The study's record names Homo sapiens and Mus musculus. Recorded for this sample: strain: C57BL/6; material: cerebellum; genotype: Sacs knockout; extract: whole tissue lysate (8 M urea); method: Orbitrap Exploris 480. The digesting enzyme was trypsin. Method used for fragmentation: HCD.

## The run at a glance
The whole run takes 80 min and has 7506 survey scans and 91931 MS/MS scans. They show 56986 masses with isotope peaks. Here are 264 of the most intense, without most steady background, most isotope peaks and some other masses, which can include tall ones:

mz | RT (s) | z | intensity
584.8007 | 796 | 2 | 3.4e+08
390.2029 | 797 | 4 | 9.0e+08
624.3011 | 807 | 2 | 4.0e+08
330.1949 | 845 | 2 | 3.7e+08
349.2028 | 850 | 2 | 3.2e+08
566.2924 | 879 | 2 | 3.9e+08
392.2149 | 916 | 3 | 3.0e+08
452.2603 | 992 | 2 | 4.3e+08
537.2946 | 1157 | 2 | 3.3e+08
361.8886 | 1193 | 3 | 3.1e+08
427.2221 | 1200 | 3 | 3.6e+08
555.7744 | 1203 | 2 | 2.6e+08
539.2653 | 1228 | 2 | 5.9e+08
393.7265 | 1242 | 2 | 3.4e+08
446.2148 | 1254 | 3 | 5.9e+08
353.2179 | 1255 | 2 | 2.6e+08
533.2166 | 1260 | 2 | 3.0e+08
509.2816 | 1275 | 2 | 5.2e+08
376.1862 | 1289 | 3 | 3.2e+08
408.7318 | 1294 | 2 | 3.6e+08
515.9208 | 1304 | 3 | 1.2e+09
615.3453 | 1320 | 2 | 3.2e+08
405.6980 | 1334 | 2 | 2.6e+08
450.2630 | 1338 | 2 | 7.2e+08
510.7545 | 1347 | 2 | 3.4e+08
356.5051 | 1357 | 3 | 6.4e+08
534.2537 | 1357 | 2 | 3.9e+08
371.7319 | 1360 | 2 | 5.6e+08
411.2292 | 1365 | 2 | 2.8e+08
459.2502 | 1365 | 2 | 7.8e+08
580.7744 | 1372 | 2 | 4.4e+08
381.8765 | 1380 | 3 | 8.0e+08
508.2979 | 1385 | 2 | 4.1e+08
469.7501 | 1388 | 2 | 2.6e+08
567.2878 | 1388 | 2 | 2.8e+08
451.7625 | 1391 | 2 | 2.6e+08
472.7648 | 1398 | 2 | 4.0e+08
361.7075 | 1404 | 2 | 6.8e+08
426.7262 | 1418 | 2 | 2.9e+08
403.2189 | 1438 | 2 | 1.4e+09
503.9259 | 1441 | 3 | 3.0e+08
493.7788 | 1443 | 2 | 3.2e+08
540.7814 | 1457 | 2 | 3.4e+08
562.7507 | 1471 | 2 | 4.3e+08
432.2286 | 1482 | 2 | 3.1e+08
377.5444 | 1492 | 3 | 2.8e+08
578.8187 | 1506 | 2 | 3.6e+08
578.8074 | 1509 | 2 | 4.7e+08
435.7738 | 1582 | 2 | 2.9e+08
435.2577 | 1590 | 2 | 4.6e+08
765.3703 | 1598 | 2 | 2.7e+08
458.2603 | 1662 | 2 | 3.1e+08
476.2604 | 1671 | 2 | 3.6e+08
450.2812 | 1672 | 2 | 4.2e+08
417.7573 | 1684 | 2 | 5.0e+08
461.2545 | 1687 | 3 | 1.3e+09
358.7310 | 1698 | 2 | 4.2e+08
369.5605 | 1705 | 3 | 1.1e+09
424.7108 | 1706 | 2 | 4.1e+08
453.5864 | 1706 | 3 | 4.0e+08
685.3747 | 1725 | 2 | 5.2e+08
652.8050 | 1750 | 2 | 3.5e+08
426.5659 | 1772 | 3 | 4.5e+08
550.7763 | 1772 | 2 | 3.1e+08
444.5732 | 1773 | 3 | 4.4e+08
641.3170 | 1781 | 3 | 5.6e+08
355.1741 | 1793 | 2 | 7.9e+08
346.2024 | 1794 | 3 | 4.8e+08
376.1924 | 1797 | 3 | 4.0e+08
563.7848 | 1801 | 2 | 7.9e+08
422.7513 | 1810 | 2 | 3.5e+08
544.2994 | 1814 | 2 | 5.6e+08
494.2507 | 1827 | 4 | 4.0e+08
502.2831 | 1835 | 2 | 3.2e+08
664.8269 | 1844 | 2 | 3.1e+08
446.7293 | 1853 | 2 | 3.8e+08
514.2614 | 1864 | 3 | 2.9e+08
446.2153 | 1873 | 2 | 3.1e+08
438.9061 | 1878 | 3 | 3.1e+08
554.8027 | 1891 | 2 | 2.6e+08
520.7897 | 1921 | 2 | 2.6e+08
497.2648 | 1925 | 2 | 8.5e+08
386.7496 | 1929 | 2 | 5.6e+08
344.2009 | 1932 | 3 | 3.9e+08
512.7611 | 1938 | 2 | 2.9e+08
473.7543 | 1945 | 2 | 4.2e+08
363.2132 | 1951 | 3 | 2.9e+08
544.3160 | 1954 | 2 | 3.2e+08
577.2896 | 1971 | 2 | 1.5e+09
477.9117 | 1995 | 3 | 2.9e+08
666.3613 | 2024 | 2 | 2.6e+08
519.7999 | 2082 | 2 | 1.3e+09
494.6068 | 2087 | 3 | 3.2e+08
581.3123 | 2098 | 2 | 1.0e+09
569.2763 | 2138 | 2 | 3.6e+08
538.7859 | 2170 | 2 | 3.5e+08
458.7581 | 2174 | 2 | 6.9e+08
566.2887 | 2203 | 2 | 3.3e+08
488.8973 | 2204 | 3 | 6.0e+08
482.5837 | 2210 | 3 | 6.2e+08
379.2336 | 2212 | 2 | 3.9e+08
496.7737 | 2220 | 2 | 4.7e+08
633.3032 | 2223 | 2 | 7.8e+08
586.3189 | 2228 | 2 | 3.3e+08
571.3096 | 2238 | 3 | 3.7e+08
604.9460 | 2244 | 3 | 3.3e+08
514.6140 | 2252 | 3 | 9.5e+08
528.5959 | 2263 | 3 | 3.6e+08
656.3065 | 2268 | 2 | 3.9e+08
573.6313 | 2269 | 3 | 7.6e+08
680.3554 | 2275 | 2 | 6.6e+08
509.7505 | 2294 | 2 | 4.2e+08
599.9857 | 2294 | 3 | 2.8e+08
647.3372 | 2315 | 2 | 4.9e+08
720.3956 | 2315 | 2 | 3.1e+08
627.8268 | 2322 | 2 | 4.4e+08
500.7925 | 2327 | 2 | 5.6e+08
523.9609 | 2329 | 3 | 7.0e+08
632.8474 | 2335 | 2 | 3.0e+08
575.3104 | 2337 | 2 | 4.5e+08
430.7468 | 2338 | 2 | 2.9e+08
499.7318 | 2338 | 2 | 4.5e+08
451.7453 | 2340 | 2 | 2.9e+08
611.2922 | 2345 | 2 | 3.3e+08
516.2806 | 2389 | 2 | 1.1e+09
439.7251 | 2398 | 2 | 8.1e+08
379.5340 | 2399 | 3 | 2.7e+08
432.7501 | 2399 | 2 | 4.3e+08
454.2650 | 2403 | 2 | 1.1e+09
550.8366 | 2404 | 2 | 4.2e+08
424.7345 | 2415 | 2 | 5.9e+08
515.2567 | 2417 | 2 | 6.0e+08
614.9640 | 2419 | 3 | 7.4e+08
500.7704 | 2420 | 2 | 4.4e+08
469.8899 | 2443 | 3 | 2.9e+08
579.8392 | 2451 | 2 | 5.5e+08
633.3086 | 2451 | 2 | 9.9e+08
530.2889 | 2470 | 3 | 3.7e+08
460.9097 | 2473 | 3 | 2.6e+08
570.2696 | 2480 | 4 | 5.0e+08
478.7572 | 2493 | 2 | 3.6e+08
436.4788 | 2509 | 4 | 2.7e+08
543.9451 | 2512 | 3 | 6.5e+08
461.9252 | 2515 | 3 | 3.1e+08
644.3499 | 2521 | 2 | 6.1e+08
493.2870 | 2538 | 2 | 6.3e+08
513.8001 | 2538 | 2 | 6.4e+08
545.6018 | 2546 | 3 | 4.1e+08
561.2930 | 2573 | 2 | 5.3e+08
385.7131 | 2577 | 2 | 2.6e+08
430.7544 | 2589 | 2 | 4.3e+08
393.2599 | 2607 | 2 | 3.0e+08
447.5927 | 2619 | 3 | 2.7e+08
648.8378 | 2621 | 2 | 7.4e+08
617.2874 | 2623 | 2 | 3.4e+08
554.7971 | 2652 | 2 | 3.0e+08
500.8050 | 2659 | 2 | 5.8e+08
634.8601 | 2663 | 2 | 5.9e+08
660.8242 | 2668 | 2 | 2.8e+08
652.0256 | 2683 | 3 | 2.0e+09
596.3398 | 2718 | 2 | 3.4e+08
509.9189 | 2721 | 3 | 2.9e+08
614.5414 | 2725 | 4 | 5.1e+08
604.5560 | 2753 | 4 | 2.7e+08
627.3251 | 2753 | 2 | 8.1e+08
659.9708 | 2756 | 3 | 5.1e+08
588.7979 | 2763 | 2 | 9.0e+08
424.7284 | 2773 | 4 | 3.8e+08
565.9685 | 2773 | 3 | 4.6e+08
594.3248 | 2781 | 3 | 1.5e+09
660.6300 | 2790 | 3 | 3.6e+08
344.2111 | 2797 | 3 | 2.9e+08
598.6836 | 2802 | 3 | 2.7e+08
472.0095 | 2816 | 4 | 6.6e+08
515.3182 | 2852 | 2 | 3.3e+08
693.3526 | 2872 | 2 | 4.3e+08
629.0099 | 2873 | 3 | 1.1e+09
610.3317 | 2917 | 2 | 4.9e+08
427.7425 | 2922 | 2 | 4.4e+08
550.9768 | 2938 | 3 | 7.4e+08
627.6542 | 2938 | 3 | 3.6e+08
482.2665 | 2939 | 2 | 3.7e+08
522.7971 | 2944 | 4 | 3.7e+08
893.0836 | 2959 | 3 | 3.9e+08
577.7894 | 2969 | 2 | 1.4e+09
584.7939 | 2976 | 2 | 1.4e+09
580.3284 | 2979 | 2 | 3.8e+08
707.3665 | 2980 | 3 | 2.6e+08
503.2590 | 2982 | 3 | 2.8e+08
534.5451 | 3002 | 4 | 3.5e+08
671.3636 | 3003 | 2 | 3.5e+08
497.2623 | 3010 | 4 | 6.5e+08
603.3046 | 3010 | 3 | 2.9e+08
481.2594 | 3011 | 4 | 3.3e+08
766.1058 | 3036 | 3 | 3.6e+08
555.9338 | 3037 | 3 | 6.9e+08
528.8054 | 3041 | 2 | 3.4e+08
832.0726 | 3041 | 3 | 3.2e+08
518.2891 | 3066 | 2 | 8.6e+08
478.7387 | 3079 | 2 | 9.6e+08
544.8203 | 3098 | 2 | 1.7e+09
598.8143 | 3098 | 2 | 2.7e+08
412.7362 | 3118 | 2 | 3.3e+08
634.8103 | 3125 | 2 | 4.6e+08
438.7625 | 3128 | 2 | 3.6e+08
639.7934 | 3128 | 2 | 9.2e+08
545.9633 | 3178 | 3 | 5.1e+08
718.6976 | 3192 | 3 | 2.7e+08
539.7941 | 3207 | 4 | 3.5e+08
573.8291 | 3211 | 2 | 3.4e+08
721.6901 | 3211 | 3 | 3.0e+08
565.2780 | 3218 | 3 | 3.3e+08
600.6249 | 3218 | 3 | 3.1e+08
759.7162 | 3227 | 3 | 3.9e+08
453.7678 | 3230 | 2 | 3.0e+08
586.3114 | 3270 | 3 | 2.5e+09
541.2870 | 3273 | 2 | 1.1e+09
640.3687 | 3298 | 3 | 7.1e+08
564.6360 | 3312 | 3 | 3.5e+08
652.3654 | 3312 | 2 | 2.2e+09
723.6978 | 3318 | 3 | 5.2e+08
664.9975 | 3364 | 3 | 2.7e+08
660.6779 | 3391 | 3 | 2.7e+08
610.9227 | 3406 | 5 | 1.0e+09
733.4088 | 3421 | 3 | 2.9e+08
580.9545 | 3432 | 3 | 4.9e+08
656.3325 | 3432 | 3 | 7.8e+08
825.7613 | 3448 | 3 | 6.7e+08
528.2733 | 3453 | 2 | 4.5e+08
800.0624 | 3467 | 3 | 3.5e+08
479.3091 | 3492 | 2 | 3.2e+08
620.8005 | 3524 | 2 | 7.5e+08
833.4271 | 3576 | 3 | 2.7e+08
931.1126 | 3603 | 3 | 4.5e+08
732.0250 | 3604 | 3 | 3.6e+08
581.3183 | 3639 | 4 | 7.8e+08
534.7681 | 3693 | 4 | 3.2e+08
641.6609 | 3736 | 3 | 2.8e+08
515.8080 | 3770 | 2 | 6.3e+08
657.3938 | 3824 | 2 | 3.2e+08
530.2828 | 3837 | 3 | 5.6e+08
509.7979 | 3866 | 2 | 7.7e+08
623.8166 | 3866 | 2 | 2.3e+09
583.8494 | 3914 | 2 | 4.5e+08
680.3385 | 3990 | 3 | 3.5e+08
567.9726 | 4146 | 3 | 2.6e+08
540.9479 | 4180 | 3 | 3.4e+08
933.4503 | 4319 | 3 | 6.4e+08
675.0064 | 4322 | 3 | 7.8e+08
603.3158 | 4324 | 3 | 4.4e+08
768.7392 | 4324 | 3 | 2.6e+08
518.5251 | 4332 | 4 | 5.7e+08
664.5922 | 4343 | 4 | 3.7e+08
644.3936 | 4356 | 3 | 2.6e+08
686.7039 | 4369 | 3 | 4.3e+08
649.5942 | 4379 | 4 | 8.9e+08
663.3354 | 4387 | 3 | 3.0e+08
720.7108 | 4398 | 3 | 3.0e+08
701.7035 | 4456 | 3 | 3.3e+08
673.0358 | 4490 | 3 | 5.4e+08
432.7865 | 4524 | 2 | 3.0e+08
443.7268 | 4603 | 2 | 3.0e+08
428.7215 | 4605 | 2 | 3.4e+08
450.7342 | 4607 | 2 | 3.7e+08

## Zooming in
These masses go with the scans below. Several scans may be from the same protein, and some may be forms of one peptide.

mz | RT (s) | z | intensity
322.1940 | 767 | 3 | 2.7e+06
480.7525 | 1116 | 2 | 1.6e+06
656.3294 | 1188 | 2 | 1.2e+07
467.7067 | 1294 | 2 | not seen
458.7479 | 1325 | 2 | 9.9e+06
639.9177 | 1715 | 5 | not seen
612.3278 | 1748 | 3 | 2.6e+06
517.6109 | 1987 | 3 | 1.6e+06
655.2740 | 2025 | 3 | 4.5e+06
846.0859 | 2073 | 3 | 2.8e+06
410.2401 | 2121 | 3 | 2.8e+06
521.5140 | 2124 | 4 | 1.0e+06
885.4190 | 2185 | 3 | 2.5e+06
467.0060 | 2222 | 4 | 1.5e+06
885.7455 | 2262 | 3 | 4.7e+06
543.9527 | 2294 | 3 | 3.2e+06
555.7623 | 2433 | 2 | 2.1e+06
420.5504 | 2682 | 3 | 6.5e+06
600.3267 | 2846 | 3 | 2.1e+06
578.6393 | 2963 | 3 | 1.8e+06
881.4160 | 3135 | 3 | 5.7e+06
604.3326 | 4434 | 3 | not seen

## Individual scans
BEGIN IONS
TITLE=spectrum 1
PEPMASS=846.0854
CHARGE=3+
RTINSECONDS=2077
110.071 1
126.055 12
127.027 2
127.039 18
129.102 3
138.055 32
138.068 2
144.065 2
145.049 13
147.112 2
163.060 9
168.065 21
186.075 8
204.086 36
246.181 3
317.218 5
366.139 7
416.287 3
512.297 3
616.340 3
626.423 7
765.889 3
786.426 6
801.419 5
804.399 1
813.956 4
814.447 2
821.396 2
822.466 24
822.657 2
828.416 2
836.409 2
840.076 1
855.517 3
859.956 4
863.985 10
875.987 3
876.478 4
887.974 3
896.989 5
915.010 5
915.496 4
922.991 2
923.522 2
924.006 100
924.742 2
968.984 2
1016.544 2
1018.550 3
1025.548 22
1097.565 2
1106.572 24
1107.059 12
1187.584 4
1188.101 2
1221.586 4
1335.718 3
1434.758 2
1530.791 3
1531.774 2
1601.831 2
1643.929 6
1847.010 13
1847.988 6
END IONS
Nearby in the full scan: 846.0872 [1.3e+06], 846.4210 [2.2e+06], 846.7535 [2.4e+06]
Possible sequences:
1) KFHVN[Glycan:HexNAc2Hex3]YTQPLVAVK	good, 90%
Annotation: 110.071 -> immonium H, 129.102 -> y1-H2O, 138.055 -> HexNAc fragment oxonium, 144.065 -> HexNAc fragment oxonium, 147.112 -> y1, 168.065 -> HexNAc-2H2O oxonium, 186.075 -> HexNAc-H2O oxonium, 204.086 -> HexNAc oxonium, 246.181 -> y2, 317.218 -> y3, 366.139 -> HexHexNAc oxonium, 416.287 -> y4, 512.297 -> b4, 616.340 -> Y1 3+, 626.423 -> y6, 822.466 -> Y0 2+, 924.006 -> Y1 2+, 1025.548 -> Y2 2+, 1106.572 -> Y3 2+, 1643.929 -> Y0, 1847.010 -> Y1

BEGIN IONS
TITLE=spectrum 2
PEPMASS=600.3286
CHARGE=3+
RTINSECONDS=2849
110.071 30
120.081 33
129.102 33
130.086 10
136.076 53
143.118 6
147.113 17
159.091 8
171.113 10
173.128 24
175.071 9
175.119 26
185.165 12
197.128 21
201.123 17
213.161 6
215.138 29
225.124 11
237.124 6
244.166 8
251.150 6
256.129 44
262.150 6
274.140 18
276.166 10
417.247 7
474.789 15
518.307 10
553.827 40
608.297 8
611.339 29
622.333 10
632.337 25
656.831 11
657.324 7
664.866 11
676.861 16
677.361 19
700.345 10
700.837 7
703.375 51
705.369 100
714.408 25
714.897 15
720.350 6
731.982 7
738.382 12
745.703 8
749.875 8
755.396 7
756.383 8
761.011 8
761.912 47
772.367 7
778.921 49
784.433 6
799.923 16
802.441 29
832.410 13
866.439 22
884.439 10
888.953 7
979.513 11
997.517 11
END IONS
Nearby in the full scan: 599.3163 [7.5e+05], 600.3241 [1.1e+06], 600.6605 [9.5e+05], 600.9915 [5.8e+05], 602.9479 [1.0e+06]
Possible sequences:
1) ELEVERQIVASQLER	firm, 99%
Annotation: 175.119 -> y1, 215.138 -> a2, 225.124 -> b2-H2O, 417.247 -> y3, 632.337 -> y5, 664.866 -> y11 2+, 703.375 -> y6, 714.408 -> y12 2+, 738.382 -> b6-H2O, 756.383 -> b6, 778.921 -> y13 2+, 784.433 -> y7-H2O, 802.441 -> y7, 866.439 -> b7-H2O, 884.439 -> b7, 979.513 -> b8-H2O, 997.517 -> b8

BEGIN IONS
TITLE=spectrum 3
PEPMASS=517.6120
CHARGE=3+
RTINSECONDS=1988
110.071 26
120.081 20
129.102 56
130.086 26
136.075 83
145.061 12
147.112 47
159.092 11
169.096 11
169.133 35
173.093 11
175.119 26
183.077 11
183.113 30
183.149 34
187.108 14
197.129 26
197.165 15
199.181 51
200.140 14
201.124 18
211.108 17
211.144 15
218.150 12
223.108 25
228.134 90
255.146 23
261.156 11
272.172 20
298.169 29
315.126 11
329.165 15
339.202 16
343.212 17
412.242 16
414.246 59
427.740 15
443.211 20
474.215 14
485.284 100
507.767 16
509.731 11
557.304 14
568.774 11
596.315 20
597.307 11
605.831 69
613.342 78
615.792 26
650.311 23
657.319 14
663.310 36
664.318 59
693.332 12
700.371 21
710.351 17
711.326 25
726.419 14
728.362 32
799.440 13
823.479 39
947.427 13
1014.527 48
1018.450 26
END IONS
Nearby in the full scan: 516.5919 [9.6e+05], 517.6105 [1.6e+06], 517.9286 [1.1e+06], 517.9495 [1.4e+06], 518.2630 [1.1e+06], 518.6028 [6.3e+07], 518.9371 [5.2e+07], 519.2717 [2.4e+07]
Possible sequences:
1) VSVQNEAPLQAAAPR	firm, 99%
Annotation: 169.096 -> b2-H2O, 175.119 -> y1, 187.108 -> b2, 255.146 -> y2-NH3, 272.172 -> y2, 339.202 -> int. PLQ, 343.212 -> y3, 412.242 -> y8 2+, 414.246 -> y4, 485.284 -> y5, 596.315 -> y6-NH3, 613.342 -> y6, 657.319 -> b6, 710.351 -> b7-H2O, 711.326 -> b7-NH3, 726.419 -> y7, 728.362 -> b7, 823.479 -> y8

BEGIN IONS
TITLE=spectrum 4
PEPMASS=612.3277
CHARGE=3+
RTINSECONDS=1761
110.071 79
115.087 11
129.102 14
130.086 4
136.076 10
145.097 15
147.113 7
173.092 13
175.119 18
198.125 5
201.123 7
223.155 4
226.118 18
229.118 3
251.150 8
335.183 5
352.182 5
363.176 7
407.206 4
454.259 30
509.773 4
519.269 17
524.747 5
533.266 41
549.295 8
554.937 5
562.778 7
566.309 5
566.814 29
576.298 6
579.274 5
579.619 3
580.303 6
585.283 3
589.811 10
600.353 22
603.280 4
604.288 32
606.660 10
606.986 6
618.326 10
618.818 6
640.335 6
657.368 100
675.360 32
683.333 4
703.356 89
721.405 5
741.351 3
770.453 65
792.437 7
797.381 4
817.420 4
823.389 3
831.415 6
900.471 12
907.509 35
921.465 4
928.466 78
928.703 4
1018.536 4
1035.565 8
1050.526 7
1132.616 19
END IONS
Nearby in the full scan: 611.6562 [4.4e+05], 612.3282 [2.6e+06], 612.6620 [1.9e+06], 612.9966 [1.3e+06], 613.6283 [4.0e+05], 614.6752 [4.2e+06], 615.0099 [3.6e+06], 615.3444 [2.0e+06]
Possible sequences:
1) RSGMTAVPQHLGPSLQR	firm, 99%
Annotation: 110.071 -> immonium H, 145.097 -> int. TA-CO, 173.092 -> int. TA, 175.119 -> y1, 198.125 -> int. PQ-CO, 201.123 -> int. SL, 223.155 -> int. HL-CO, 226.118 -> int. PQ, 251.150 -> int. HL, 352.182 -> b7 2+, 363.176 -> int. PQH, 454.259 -> y8 2+, 509.773 -> y9-NH3 2+, 524.747 -> b10-NH3 2+, 533.266 -> b10 2+, 566.814 -> y10 2+, 589.811 -> b11 2+, 600.353 -> y5, 604.288 -> b6, 606.660 -> precursor-NH3 3+, 618.326 -> b12 2+, 640.335 -> y6-NH3, 657.368 -> y6, 675.360 -> a7, 703.356 -> b7, 770.453 -> y7, 831.415 -> y16-NH3 2+, 900.471 -> a9, 907.509 -> y8, 928.466 -> b9, 1018.536 -> y9-NH3, 1035.565 -> y9, 1132.616 -> y10

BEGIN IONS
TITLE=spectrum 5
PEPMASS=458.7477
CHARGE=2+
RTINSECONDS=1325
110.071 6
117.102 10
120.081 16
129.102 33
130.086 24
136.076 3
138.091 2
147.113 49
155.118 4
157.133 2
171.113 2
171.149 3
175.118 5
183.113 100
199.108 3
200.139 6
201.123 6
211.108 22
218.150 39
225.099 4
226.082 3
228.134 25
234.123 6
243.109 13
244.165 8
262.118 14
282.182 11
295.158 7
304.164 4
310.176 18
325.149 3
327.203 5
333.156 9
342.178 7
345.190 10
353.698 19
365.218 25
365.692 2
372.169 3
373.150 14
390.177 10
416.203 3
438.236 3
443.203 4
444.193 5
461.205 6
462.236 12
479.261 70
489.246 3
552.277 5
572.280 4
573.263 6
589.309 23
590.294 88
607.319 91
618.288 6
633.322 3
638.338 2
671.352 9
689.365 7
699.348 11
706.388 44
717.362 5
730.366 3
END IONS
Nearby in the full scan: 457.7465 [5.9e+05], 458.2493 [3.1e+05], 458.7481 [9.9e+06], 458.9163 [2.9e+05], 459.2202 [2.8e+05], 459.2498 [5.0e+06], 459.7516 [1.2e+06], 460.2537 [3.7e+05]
Possible sequences:
1) [Glu->pyro-Glu]-EVVQNFAK	fair, 75%
Annotation: 120.081 -> immonium F, 129.102 -> y1-H2O, 130.086 -> y1-NH3, 147.113 -> y1, 183.113 -> a2, 200.139 -> y2-H2O, 201.123 -> y2-NH3, 211.108 -> b2, 218.150 -> y2, 228.134 -> int. VQ, 234.123 -> int. NF-CO, 243.109 -> int. QN, 262.118 -> int. NF, 282.182 -> a3, 304.164 -> y5 2+, 310.176 -> b3, 327.203 -> int. VVQ, 333.156 -> int. NFA, 342.178 -> int. VQN, 353.698 -> y6 2+, 365.218 -> y3, 390.177 -> int. QNF, 438.236 -> b4, 462.236 -> y4-NH3, 479.261 -> y4, 489.246 -> int. VQNF, 552.277 -> b5, 590.294 -> y5-NH3, 607.319 -> y5, 671.352 -> a6, 689.365 -> y6-NH3, 699.348 -> b6, 706.388 -> y6

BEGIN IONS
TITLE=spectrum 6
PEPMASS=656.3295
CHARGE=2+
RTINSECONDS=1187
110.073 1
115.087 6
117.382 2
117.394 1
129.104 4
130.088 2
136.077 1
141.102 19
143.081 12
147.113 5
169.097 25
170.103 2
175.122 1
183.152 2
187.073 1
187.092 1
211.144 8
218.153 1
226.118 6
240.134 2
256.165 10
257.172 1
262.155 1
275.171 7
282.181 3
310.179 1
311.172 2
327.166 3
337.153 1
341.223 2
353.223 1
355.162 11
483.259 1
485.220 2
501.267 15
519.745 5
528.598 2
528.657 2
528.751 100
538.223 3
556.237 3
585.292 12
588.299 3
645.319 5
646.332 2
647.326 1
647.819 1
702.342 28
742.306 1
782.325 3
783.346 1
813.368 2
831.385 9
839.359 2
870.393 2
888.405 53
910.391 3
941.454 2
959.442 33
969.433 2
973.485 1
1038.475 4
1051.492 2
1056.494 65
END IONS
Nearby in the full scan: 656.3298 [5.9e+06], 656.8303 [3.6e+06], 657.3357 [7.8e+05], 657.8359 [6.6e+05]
Possible sequences:
1) AALPAGEGGSPEGAK	firm, 99%
Annotation: 115.087 -> a2, 130.088 -> y1-NH3, 141.102 -> int. PA-CO, 143.081 -> b2, 147.113 -> y1, 169.097 -> int. PA, 187.073 -> int. GE, 211.144 -> int. LP, 226.118 -> int. PAG, 256.165 -> b3, 275.171 -> y3, 282.181 -> int. ALP, 355.162 -> int. PAGE, 483.259 -> y5-H2O, 501.267 -> y5, 519.745 -> y12-H2O 2+, 528.751 -> y12 2+, 585.292 -> y13 2+, 588.299 -> y6, 645.319 -> y7, 647.326 -> precursor-H2O 2+, 647.819 -> precursor-NH3 2+, 702.342 -> y8, 813.368 -> y9-H2O, 831.385 -> y9, 870.393 -> y10-H2O, 888.405 -> y10, 959.442 -> y11, 1038.475 -> y12-H2O, 1056.494 -> y12

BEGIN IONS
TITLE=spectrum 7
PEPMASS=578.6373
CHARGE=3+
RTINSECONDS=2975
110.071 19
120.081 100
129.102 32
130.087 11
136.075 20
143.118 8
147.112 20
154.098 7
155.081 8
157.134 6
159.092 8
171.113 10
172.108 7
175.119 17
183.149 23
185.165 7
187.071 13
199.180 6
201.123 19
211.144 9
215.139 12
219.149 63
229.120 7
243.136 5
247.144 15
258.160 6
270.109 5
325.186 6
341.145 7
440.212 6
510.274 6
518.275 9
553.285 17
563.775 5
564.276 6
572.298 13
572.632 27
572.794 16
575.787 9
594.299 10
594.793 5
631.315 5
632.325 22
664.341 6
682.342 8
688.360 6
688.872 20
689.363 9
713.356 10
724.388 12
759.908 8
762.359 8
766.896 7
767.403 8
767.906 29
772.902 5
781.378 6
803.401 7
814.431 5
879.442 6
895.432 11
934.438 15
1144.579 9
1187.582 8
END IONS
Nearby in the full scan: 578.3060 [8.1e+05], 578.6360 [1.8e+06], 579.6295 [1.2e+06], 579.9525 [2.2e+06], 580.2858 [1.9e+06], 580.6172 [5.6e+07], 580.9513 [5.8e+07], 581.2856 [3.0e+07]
Possible sequences:
1) QASALIDRP[Oxidation]APFFER	speculative, 35%
2) QASALIDRPAP[Oxidation]FFER	speculative, 35%
Same sequence; the site is what is uncertain.
Annotation for the leading candidate: 120.081 -> immonium F, 172.108 -> a2, 175.119 -> y1, 270.109 -> b3-NH3, 341.145 -> b4-NH3, 518.275 -> y8 2+, 572.632 -> precursor-H2O 3+, 575.787 -> y9 2+, 632.325 -> y10 2+, 682.342 -> b7-NH3, 688.872 -> y11 2+, 724.388 -> y12 2+, 767.906 -> y13 2+, 879.442 -> y7

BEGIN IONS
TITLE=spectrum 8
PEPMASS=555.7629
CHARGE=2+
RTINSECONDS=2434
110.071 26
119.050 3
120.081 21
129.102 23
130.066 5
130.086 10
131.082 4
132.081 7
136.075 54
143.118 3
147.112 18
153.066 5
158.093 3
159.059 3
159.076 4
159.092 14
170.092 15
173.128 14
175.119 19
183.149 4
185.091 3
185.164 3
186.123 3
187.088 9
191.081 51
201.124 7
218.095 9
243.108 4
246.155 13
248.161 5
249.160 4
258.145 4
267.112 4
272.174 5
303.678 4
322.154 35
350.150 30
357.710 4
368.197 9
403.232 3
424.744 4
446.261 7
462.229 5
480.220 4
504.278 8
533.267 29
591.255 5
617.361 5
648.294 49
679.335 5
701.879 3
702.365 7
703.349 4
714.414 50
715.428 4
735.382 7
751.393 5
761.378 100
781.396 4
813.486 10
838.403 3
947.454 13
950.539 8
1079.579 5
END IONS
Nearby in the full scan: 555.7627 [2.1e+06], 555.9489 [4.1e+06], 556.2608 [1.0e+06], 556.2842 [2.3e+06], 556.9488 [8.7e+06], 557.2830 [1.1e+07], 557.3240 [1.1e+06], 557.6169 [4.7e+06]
Possible sequences:
1) YWLDASEAR	firm, 99%
Annotation: 131.082 -> int. AS-CO, 136.075 -> immonium Y, 158.093 -> y1-NH3, 159.076 -> int. AS, 159.092 -> immonium W, 175.119 -> y1, 246.155 -> y2, 322.154 -> a2, 350.150 -> b2, 462.229 -> y4, 533.267 -> y5, 648.294 -> y6, 761.378 -> y7, 947.454 -> y8
Probably co-isolated: NMQNVEHVPLTLDR, charge 3, m/z 555.95; its peaks: 403.232 -> y3, 504.278 -> y4, 617.361 -> y5, 714.414 -> y6, 813.486 -> y7, 950.539 -> y8, 1079.579 -> y9

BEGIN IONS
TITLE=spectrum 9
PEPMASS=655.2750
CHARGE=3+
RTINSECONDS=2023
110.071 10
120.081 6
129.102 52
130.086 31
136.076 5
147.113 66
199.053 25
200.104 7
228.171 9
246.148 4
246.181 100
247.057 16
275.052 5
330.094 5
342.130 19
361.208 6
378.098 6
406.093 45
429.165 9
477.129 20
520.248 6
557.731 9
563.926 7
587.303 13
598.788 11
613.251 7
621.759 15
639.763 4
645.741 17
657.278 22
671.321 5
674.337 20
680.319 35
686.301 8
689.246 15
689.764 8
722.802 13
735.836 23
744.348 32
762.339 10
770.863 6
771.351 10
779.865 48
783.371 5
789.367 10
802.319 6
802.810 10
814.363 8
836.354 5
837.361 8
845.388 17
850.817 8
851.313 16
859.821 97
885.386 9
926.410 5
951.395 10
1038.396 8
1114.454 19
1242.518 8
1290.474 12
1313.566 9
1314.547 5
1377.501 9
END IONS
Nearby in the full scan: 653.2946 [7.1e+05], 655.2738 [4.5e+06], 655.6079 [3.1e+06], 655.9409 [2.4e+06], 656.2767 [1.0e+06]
Possible sequences:
1) C[Pyro-carbamidomethyl]MMAQYNRHDSPEDVK	fair, 75%
Annotation: 110.071 -> immonium H, 129.102 -> y1-H2O, 130.086 -> y1-NH3, 136.076 -> immonium Y, 147.113 -> y1, 200.104 -> int. AQ, 228.171 -> y2-H2O, 246.181 -> y2, 247.057 -> a2, 275.052 -> b2, 342.130 -> int. PED, 361.208 -> y3, 378.098 -> a3, 406.093 -> b3, 429.165 -> int. DSPE, 477.129 -> b4, 520.248 -> y13 3+, 563.926 -> y14 3+, 587.303 -> y5, 598.788 -> y10 2+, 645.741 -> b10 2+, 674.337 -> y6, 680.319 -> y11 2+, 735.836 -> y12-NH3 2+, 744.348 -> y12 2+, 770.863 -> y13-H2O 2+, 771.351 -> y7-H2O, 779.865 -> y13 2+, 789.367 -> y7, 845.388 -> y14 2+, 850.817 -> b14-H2O 2+, 851.313 -> b14-NH3 2+, 859.821 -> b14 2+, 1038.396 -> b8, 1290.474 -> b10, 1377.501 -> b11

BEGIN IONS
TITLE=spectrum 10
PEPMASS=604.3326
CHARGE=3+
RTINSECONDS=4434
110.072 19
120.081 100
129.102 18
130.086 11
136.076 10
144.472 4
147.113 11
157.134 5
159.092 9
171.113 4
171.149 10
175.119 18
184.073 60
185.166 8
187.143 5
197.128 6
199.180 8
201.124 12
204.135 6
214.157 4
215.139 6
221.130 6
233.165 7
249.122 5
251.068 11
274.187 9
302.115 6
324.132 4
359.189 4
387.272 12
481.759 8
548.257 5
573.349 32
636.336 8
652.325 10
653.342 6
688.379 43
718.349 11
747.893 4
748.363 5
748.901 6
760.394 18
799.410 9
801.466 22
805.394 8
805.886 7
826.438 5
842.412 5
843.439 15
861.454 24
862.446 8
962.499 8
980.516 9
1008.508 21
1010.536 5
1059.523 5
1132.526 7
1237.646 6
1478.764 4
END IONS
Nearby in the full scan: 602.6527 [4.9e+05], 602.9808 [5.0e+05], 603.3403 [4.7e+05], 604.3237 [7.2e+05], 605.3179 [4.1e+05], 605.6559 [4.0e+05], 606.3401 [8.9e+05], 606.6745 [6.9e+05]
Possible sequences:
1) FLRDLDTFLDWLVR picked at isotope +2	firm, 99%
Annotation: 120.081 -> immonium F, 159.092 -> immonium W, 175.119 -> y1, 221.130 -> int. TF-CO, 233.165 -> a2, 249.122 -> int. TF, 274.187 -> y2, 302.115 -> int. DW, 387.272 -> y3, 573.349 -> y4, 688.379 -> y5, 760.394 -> b6, 801.466 -> y6, 843.439 -> b7-H2O, 861.454 -> b7, 980.516 -> a8, 1008.508 -> b8

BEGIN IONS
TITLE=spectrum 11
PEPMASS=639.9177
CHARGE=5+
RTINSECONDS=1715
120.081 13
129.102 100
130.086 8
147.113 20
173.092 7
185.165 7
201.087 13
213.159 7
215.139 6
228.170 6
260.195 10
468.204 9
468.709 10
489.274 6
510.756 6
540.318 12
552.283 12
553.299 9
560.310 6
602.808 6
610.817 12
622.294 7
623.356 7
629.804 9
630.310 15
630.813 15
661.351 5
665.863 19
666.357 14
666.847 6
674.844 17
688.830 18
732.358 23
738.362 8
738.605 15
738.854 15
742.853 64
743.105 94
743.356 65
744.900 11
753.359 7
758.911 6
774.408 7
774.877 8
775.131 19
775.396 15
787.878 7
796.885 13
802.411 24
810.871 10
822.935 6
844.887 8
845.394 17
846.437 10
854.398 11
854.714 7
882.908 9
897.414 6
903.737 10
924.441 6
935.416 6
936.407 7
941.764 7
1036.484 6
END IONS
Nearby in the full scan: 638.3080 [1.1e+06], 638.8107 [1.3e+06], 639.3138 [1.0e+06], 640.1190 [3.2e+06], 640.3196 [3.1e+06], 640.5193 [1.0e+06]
Possible sequences:
1) VKPPRPRAPESDTGDEDQDQERDAVFLK	good, 90%
Annotation: 120.081 -> immonium F, 129.102 -> y1-H2O, 130.086 -> y1-NH3, 147.113 -> y1, 228.170 -> b2, 260.195 -> y2, 489.274 -> y8 2+, 553.299 -> y9 2+, 610.817 -> y10 2+, 665.863 -> b12 2+, 674.844 -> y11 2+, 732.358 -> y12 2+, 744.900 -> b14 2+, 787.878 -> y13-H2O 2+, 796.885 -> y13 2+, 802.411 -> b15 2+, 845.394 -> y14-H2O 2+, 854.398 -> y14 2+, 882.908 -> y15 2+, 897.414 -> b24 3+, 924.441 -> b17 2+

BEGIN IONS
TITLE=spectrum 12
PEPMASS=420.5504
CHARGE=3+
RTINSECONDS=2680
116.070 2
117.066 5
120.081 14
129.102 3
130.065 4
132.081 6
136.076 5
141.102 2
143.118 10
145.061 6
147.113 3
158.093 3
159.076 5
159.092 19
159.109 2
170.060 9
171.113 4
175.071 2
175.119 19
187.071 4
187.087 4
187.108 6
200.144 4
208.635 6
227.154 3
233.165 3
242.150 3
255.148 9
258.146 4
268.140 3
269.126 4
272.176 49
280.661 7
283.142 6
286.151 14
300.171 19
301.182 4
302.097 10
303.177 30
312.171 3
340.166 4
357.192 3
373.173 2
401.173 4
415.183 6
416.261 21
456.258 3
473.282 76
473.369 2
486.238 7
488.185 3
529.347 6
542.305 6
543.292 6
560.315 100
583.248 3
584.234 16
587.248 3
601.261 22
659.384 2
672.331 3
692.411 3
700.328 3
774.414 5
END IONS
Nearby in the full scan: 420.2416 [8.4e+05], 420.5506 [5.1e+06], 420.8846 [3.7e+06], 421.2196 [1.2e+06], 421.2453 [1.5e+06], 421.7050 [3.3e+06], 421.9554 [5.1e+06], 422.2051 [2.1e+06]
Possible sequences:
1) WIGEDVSGLQR	firm, 99%
Annotation: 117.066 -> int. SG-CO, 143.118 -> int. IG-CO, 145.061 -> int. SG, 158.093 -> y1-NH3, 159.076 -> int. GE-CO, 159.092 -> immonium W, 171.113 -> int. IG, 175.119 -> y1, 187.071 -> int. GE, 187.108 -> int. VS, 208.635 -> y3 2+, 242.150 -> int. LQ, 258.146 -> int. SGL, 272.176 -> a2, 280.661 -> y5 2+, 286.151 -> y2-NH3, 300.171 -> b2, 302.097 -> int. GED, 303.177 -> y2, 357.192 -> b3, 415.183 -> int. IGED, 416.261 -> y3, 456.258 -> y4-NH3, 473.282 -> y4, 486.238 -> b4, 542.305 -> y5-H2O, 543.292 -> y5-NH3, 560.315 -> y5, 583.248 -> b5-H2O, 601.261 -> b5, 659.384 -> y6, 672.331 -> a6, 700.328 -> b6, 774.414 -> y7

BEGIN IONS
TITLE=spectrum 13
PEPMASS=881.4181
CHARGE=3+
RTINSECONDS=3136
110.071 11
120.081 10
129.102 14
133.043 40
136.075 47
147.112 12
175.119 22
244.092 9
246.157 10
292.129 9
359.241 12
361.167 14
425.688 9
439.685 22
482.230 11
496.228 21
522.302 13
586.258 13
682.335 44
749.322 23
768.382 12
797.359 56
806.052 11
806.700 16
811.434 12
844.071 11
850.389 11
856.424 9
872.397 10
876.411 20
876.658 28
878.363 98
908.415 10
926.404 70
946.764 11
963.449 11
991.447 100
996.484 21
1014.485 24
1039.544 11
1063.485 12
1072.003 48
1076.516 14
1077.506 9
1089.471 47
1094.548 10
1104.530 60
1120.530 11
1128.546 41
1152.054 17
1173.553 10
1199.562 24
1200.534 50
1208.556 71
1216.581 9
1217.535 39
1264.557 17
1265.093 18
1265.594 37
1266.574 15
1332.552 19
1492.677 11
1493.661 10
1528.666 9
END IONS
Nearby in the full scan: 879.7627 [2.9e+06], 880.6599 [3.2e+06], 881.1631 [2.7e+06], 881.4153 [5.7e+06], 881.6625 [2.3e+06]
Possible sequences:
1) LLC[Carbamidomethyl]LDNTRKPVDQYEDC[Carbamidomethyl]YLAR	good, 90%
Annotation: 133.043 -> immonium C(cam), 136.075 -> immonium Y, 175.119 -> y1, 244.092 -> int. DQ, 246.157 -> y2, 292.129 -> int. QY, 359.241 -> y3, 522.302 -> y4, 682.335 -> y5, 797.359 -> y6, 926.404 -> y7, 1014.485 -> y16 2+, 1063.485 -> y17-NH3 2+, 1072.003 -> y17 2+, 1089.471 -> y8, 1128.546 -> y18 2+, 1199.562 -> y19-H2O 2+, 1208.556 -> y19 2+, 1217.535 -> y9, 1265.093 -> y20 2+, 1265.594 -> y20 2+ 13C, 1332.552 -> y10, 1528.666 -> y12

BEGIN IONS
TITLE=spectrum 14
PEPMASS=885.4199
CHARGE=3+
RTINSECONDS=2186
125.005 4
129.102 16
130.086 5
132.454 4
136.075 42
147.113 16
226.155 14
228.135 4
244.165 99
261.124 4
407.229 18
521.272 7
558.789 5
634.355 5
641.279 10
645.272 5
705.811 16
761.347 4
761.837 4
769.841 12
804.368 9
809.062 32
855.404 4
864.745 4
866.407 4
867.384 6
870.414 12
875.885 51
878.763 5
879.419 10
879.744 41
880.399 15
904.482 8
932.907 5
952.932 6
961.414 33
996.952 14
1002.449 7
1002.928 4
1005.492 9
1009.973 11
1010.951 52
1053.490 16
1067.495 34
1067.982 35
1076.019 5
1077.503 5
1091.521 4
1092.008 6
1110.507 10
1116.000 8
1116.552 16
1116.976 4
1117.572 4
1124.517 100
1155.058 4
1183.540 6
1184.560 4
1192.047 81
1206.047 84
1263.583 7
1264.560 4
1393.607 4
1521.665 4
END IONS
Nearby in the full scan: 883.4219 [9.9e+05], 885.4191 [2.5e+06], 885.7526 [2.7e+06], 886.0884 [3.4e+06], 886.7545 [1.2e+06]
Possible sequences:
1) NDVC[Carbamidomethyl]RPGRYYEQPDNGVLNYPK	firm, 99%
Annotation: 129.102 -> y1-H2O, 130.086 -> y1-NH3, 136.075 -> immonium Y, 147.113 -> y1, 226.155 -> y2-H2O, 228.135 -> int. LN, 244.165 -> y2, 261.124 -> int. YP, 407.229 -> y3, 521.272 -> y4, 558.789 -> y10 2+, 634.355 -> y5, 645.272 -> b5, 705.811 -> b11 2+, 769.841 -> b12 2+, 809.062 -> y20 3+, 875.885 -> b14 2+, 879.419 -> precursor-H2O 3+, 879.744 -> precursor-NH3 3+, 904.482 -> y8, 932.907 -> b15 2+, 961.414 -> b16 2+, 1002.449 -> b17-NH3 2+, 1005.492 -> y17 2+, 1010.951 -> b17 2+, 1067.495 -> b18 2+, 1116.000 -> b19-NH3 2+, 1124.517 -> b19 2+, 1206.047 -> b20 2+, 1263.583 -> b10-H2O, 1264.560 -> b10-NH3, 1393.607 -> b11-NH3, 1521.665 -> b12-NH3

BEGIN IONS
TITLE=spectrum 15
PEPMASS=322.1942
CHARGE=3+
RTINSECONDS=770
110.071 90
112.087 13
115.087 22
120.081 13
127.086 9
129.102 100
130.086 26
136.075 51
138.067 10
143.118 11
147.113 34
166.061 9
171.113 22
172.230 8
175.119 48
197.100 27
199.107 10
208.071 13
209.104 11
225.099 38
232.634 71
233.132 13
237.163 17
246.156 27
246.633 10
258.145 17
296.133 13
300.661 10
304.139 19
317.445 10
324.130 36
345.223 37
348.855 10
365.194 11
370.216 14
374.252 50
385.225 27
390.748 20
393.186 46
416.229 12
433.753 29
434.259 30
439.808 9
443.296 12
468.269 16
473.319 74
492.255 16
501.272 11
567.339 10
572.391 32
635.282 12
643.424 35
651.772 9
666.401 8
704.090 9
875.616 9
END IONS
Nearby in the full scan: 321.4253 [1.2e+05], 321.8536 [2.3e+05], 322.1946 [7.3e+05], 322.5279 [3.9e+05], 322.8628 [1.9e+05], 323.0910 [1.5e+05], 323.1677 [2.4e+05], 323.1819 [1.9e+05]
Possible sequences:
1) PSHAVVARK	firm, 99%
Annotation: 110.071 -> immonium H, 112.087 -> immonium R-NH3, 129.102 -> y1-H2O, 130.086 -> y1-NH3, 147.113 -> y1, 197.100 -> b4 2+, 237.163 -> y4 2+, 246.633 -> b5 2+, 296.133 -> int. SHA, 304.139 -> b3-H2O, 365.194 -> a4, 374.252 -> y3, 390.748 -> y7 2+, 393.186 -> b4, 434.259 -> y8 2+, 473.319 -> y4, 492.255 -> b5, 572.391 -> y5, 643.424 -> y6

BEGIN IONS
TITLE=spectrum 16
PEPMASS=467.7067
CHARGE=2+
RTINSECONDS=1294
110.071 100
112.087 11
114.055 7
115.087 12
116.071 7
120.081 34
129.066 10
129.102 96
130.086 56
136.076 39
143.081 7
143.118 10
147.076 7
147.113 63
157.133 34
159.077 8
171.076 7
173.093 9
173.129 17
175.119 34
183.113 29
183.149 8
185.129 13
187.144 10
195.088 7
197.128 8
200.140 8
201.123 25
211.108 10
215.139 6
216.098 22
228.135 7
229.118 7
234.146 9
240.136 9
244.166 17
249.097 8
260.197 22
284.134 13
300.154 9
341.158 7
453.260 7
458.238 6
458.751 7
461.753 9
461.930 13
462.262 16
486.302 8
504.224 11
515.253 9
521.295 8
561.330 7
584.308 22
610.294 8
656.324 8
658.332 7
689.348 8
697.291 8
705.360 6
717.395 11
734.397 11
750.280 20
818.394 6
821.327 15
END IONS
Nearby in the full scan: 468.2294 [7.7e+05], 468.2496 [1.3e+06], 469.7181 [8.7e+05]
Possible sequences:
1) LADMYGHQ	firm, 99%
Annotation: 110.071 -> immonium H, 129.066 -> y1-H2O, 136.076 -> immonium Y, 147.076 -> y1, 157.133 -> a2, 185.129 -> b2, 284.134 -> y2, 300.154 -> b3, 341.158 -> y3, 504.224 -> y4, 750.280 -> y6, 821.327 -> y7

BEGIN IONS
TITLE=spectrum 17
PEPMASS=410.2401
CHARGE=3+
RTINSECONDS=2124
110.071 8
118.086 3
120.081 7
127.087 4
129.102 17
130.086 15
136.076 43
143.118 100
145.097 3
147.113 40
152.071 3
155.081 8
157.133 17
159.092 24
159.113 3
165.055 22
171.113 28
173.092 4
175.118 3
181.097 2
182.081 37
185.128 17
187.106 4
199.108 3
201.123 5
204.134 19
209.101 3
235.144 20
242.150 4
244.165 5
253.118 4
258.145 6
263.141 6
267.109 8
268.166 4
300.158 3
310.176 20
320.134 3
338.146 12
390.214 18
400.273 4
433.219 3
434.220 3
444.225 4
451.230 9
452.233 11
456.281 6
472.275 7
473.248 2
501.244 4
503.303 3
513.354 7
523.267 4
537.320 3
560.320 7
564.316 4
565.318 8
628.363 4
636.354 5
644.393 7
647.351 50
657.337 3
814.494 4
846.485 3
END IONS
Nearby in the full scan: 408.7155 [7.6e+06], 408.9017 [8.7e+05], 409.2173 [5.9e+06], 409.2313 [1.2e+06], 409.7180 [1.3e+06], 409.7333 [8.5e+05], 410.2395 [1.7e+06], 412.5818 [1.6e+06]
Possible sequences:
1) LATPGLM[Dioxidation]IRPK	tentative, 50%
Annotation: 129.102 -> y1-H2O, 130.086 -> y1-NH3, 147.113 -> y1, 157.133 -> a2, 185.128 -> b2, 244.165 -> y2, 268.166 -> b3-H2O, 400.273 -> y3, 472.275 -> y8 2+, 513.354 -> y4, 846.485 -> y7

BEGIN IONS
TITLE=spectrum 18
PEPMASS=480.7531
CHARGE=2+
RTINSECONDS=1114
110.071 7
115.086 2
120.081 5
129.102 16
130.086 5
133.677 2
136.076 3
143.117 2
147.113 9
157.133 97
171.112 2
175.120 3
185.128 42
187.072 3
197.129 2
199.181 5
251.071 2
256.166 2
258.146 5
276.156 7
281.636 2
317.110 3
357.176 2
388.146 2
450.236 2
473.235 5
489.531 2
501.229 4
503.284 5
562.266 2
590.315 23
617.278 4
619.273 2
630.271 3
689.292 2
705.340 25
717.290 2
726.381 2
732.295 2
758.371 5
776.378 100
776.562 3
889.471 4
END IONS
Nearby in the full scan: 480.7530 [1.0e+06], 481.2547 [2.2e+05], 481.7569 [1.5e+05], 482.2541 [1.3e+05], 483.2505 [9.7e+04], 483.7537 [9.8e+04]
Possible sequences:
1) ALADSGGIEK	firm, 99%
Annotation: 129.102 -> y1-H2O, 130.086 -> y1-NH3, 143.117 -> int. GI-CO, 147.113 -> y1, 157.133 -> a2, 171.112 -> int. GI, 185.128 -> b2, 187.072 -> int. AD, 256.166 -> b3, 258.146 -> y2-H2O, 276.156 -> y2, 317.110 -> int. DSGG, 357.176 -> int. GGIE, 503.284 -> y5, 590.315 -> y6, 705.340 -> y7, 758.371 -> y8-H2O, 776.378 -> y8, 889.471 -> y9

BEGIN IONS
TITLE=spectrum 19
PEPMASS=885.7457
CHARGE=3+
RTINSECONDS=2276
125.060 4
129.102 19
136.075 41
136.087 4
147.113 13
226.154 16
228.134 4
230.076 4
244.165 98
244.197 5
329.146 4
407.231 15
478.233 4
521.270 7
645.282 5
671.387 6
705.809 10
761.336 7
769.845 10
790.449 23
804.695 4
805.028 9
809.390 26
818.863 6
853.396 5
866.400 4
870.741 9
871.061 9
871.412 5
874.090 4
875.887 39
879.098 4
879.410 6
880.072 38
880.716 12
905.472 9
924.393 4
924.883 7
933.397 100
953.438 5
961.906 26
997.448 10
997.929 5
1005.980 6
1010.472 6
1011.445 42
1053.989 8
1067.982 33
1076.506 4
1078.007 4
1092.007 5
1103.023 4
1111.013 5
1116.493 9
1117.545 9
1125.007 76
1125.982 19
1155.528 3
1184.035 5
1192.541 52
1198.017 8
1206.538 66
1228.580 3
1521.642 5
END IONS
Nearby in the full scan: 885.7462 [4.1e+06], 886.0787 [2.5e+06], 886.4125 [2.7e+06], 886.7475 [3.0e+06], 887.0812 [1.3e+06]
Relative to scan 14, the neutral mass is about 0.98 Da heavier. Shared peaks include scan 14's b5, b11 2+, b12 2+, b14 2+, y1, y2, y3 and y4. Moved by the same mass, divided by the ion's charge: scan 14's b15 2+ to 933.397, b16 2+ to 961.906, b17 2+ to 1011.445, b18 2+ to 1067.982, b19 2+ to 1125.007.
Possible sequences:
1) NDVC[Carbamidomethyl]RPGRYYEQPDN[Deamidated]GVLNYPK	firm, 99%
Annotation: 129.102 -> y1-H2O, 136.075 -> immonium Y, 147.113 -> y1, 226.154 -> y2-H2O, 228.134 -> int. LN, 230.076 -> b2, 244.165 -> y2, 329.146 -> b3, 407.231 -> y3, 478.233 -> b8 2+, 521.270 -> y4, 645.282 -> b5, 705.809 -> b11 2+, 761.336 -> b12-NH3 2+, 769.845 -> b12 2+, 790.449 -> y7, 809.390 -> y20 3+, 875.887 -> b14 2+, 880.072 -> precursor-NH3 3+, 905.472 -> y8, 924.393 -> b15-H2O 2+, 924.883 -> b15-NH3 2+, 933.397 -> b15 2+, 961.906 -> b16 2+, 1005.980 -> y17 2+, 1011.445 -> b17 2+, 1067.982 -> b18 2+, 1116.493 -> b19-NH3 2+, 1117.545 -> y10, 1125.007 -> b19 2+, 1155.528 -> y19-NH3 2+, 1198.017 -> b20-NH3 2+, 1206.538 -> b20 2+, 1228.580 -> y11-NH3, 1521.642 -> b12-NH3

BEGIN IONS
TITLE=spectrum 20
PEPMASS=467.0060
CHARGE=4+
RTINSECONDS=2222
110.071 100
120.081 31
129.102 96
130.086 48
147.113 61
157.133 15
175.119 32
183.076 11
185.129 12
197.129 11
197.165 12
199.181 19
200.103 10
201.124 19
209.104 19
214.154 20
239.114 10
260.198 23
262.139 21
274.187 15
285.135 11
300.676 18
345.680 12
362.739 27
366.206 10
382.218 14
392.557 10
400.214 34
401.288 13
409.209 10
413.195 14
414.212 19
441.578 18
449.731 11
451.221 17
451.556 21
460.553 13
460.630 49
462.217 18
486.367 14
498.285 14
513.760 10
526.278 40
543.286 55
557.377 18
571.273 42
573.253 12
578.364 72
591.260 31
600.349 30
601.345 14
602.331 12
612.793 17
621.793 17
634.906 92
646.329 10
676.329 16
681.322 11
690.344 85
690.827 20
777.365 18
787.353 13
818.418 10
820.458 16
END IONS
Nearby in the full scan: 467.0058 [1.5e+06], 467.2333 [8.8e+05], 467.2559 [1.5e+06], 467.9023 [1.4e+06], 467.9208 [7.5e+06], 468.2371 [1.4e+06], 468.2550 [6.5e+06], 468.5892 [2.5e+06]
Possible sequences:
1) ASRLDFHAQDTHLILK	firm, 99%
Annotation: 110.071 -> immonium H, 120.081 -> immonium F, 129.102 -> y1-H2O, 130.086 -> y1-NH3, 147.113 -> y1, 260.198 -> y2, 345.680 -> b6 2+, 362.739 -> y6 2+, 392.557 -> y10 3+, 414.212 -> b7 2+, 441.578 -> y11 3+, 449.731 -> b8 2+, 460.553 -> b12 3+, 486.367 -> y4, 513.760 -> b9 2+, 543.286 -> b5, 571.273 -> b10 2+, 612.793 -> b11-H2O 2+, 621.793 -> b11 2+, 681.322 -> b12-H2O 2+

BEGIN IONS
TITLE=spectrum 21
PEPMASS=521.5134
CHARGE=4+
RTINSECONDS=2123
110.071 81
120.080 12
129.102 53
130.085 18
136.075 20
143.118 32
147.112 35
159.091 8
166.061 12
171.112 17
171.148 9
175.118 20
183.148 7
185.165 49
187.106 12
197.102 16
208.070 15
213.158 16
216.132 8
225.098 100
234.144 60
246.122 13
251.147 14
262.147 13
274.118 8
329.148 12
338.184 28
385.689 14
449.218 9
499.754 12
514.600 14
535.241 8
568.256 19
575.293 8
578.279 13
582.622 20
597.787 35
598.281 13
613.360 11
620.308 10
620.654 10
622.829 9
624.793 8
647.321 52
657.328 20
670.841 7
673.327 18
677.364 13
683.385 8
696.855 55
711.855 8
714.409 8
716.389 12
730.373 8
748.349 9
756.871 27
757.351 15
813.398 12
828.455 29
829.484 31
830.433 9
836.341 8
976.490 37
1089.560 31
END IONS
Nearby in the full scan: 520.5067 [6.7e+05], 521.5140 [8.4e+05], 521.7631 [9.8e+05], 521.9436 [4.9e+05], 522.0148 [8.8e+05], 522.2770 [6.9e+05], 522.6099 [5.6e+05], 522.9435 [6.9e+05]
Possible sequences:
1) SHLPYRFLPSDLHNGDSK	good, 90%
Annotation: 110.071 -> immonium H, 120.080 -> immonium F, 129.102 -> y1-H2O, 130.085 -> y1-NH3, 136.075 -> immonium Y, 147.112 -> y1, 197.102 -> a2, 216.132 -> y2-H2O, 225.098 -> b2, 234.144 -> y2, 329.148 -> y6 2+, 338.184 -> b3, 385.689 -> y7 2+, 499.754 -> y17 4+, 535.241 -> y10 2+, 582.622 -> y15 3+, 620.308 -> y16 3+, 657.328 -> b11 2+, 830.433 -> b14-H2O 2+

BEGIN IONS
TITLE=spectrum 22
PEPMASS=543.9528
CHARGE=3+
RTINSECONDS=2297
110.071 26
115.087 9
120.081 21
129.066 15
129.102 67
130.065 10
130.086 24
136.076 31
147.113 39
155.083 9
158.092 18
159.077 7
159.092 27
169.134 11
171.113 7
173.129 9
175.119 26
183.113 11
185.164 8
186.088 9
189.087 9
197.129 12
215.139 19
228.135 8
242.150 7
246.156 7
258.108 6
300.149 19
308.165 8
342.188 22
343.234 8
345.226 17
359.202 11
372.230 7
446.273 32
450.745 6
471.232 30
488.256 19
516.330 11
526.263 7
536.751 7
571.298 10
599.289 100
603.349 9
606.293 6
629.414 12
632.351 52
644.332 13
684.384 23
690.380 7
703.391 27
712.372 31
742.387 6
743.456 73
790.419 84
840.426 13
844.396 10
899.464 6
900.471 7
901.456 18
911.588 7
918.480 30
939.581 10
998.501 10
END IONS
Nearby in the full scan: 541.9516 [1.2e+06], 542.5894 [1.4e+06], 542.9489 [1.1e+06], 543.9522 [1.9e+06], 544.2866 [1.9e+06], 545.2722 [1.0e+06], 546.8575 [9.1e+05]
Possible sequences:
1) RGQEQLQSAWTGLR	firm, 99%
Annotation: 158.092 -> y1-NH3, 159.077 -> int. SA, 159.092 -> immonium W, 171.113 -> int. GL, 175.119 -> y1, 186.088 -> int. GQ, 242.150 -> int. QL, 258.108 -> int. QE, 300.149 -> b5 2+, 308.165 -> y5-NH3 2+, 342.188 -> b3, 345.226 -> y3, 446.273 -> y4, 471.232 -> b4, 571.298 -> a5, 599.289 -> b5, 632.351 -> y5, 703.391 -> y6, 712.372 -> b6, 790.419 -> y7, 840.426 -> b7, 900.471 -> y8-H2O, 901.456 -> y8-NH3, 918.480 -> y8, 998.501 -> b9

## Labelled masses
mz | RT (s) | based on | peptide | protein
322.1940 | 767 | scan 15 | PSHAVVARK | Tf
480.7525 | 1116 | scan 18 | ALADSGGIEK | Pkp4
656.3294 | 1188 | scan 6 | AALPAGEGGSPEGAK | Amph
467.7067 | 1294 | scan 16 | LADMYGHQ | Cdh15
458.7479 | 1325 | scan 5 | [Glu->pyro-Glu]-EVVQNFAK (uncertain) | Cotl1, if the peptide is right
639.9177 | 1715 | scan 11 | VKPPRPRAPESDTGDEDQDQERDAVFLK | a variant or close relative of Epb41l1
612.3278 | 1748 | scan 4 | RSGMTAVPQHLGPSLQR | Pkp4
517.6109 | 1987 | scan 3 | VSVQNEAPLQAAAPR | Cdh15
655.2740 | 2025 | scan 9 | C[Pyro-carbamidomethyl]MMAQYNRHDSPEDVK (uncertain) | Stip1, if the peptide is right
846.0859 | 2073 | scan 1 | KFHVN[Glycan:HexNAc2Hex3]YTQPLVAVK | Atp1b2
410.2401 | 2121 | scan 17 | LATPGLM[Dioxidation]IRPK (uncertain) | Atp1b2, if the peptide is right
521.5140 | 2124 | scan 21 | SHLPYRFLPSDLHNGDSK | Sult4a1
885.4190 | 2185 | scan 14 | NDVC[Carbamidomethyl]RPGRYYEQPDNGVLNYPK | Atp1b2
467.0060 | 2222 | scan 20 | ASRLDFHAQDTHLILK | Cep170b
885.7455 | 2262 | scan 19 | NDVC[Carbamidomethyl]RPGRYYEQPDN[Deamidated]GVLNYPK | Atp1b2
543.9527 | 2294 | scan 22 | RGQEQLQSAWTGLR | Sptbn4
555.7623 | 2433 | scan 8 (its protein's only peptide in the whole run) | YWLDASEAR | Nrbp2 (rests on one peptide)
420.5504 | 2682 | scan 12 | WIGEDVSGLQR | Cotl1
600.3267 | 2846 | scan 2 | ELEVERQIVASQLER | Pkp4
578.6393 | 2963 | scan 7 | QASALIDRP[Oxidation]APFFER (only a guess) | Epb41l1, if the peptide is right
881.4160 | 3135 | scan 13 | LLC[Carbamidomethyl]LDNTRKPVDQYEDC[Carbamidomethyl]YLAR | Tf
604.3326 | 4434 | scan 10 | FLRDLDTFLDWLVR picked at isotope +2 | Sptbn4

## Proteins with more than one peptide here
- Scans 1, 14 and 19: 2 peptides of Sodium/potassium-transporting ATPase subunit beta-2 (Atp1b2, P14231). These scans cover residues 126-147 and 234-247 of its 290 residues. Scan 17 may belong here too.
- Scans 2, 4 and 18: 3 peptides of Plakophilin-4 (Pkp4, Q68FH0). These scans cover residues 54-68, 339-355 and 954-963 of its 1190 residues.
- Scans 3 and 16: 2 peptides of Cadherin-15 (Cdh15, P33146). These scans cover residues 339-353 and 777-784 of its 784 residues.
- Scans 10 and 22: 2 peptides of Spectrin beta chain (Sptbn4, Q8VIE5). These scans cover residues 1089-1102 and 1590-1603 of its 2561 residues.
- Scans 13 and 15: 2 peptides of Serotransferrin (Tf, Q921I1). These scans cover residues 244-264 and 266-274 of its 697 residues.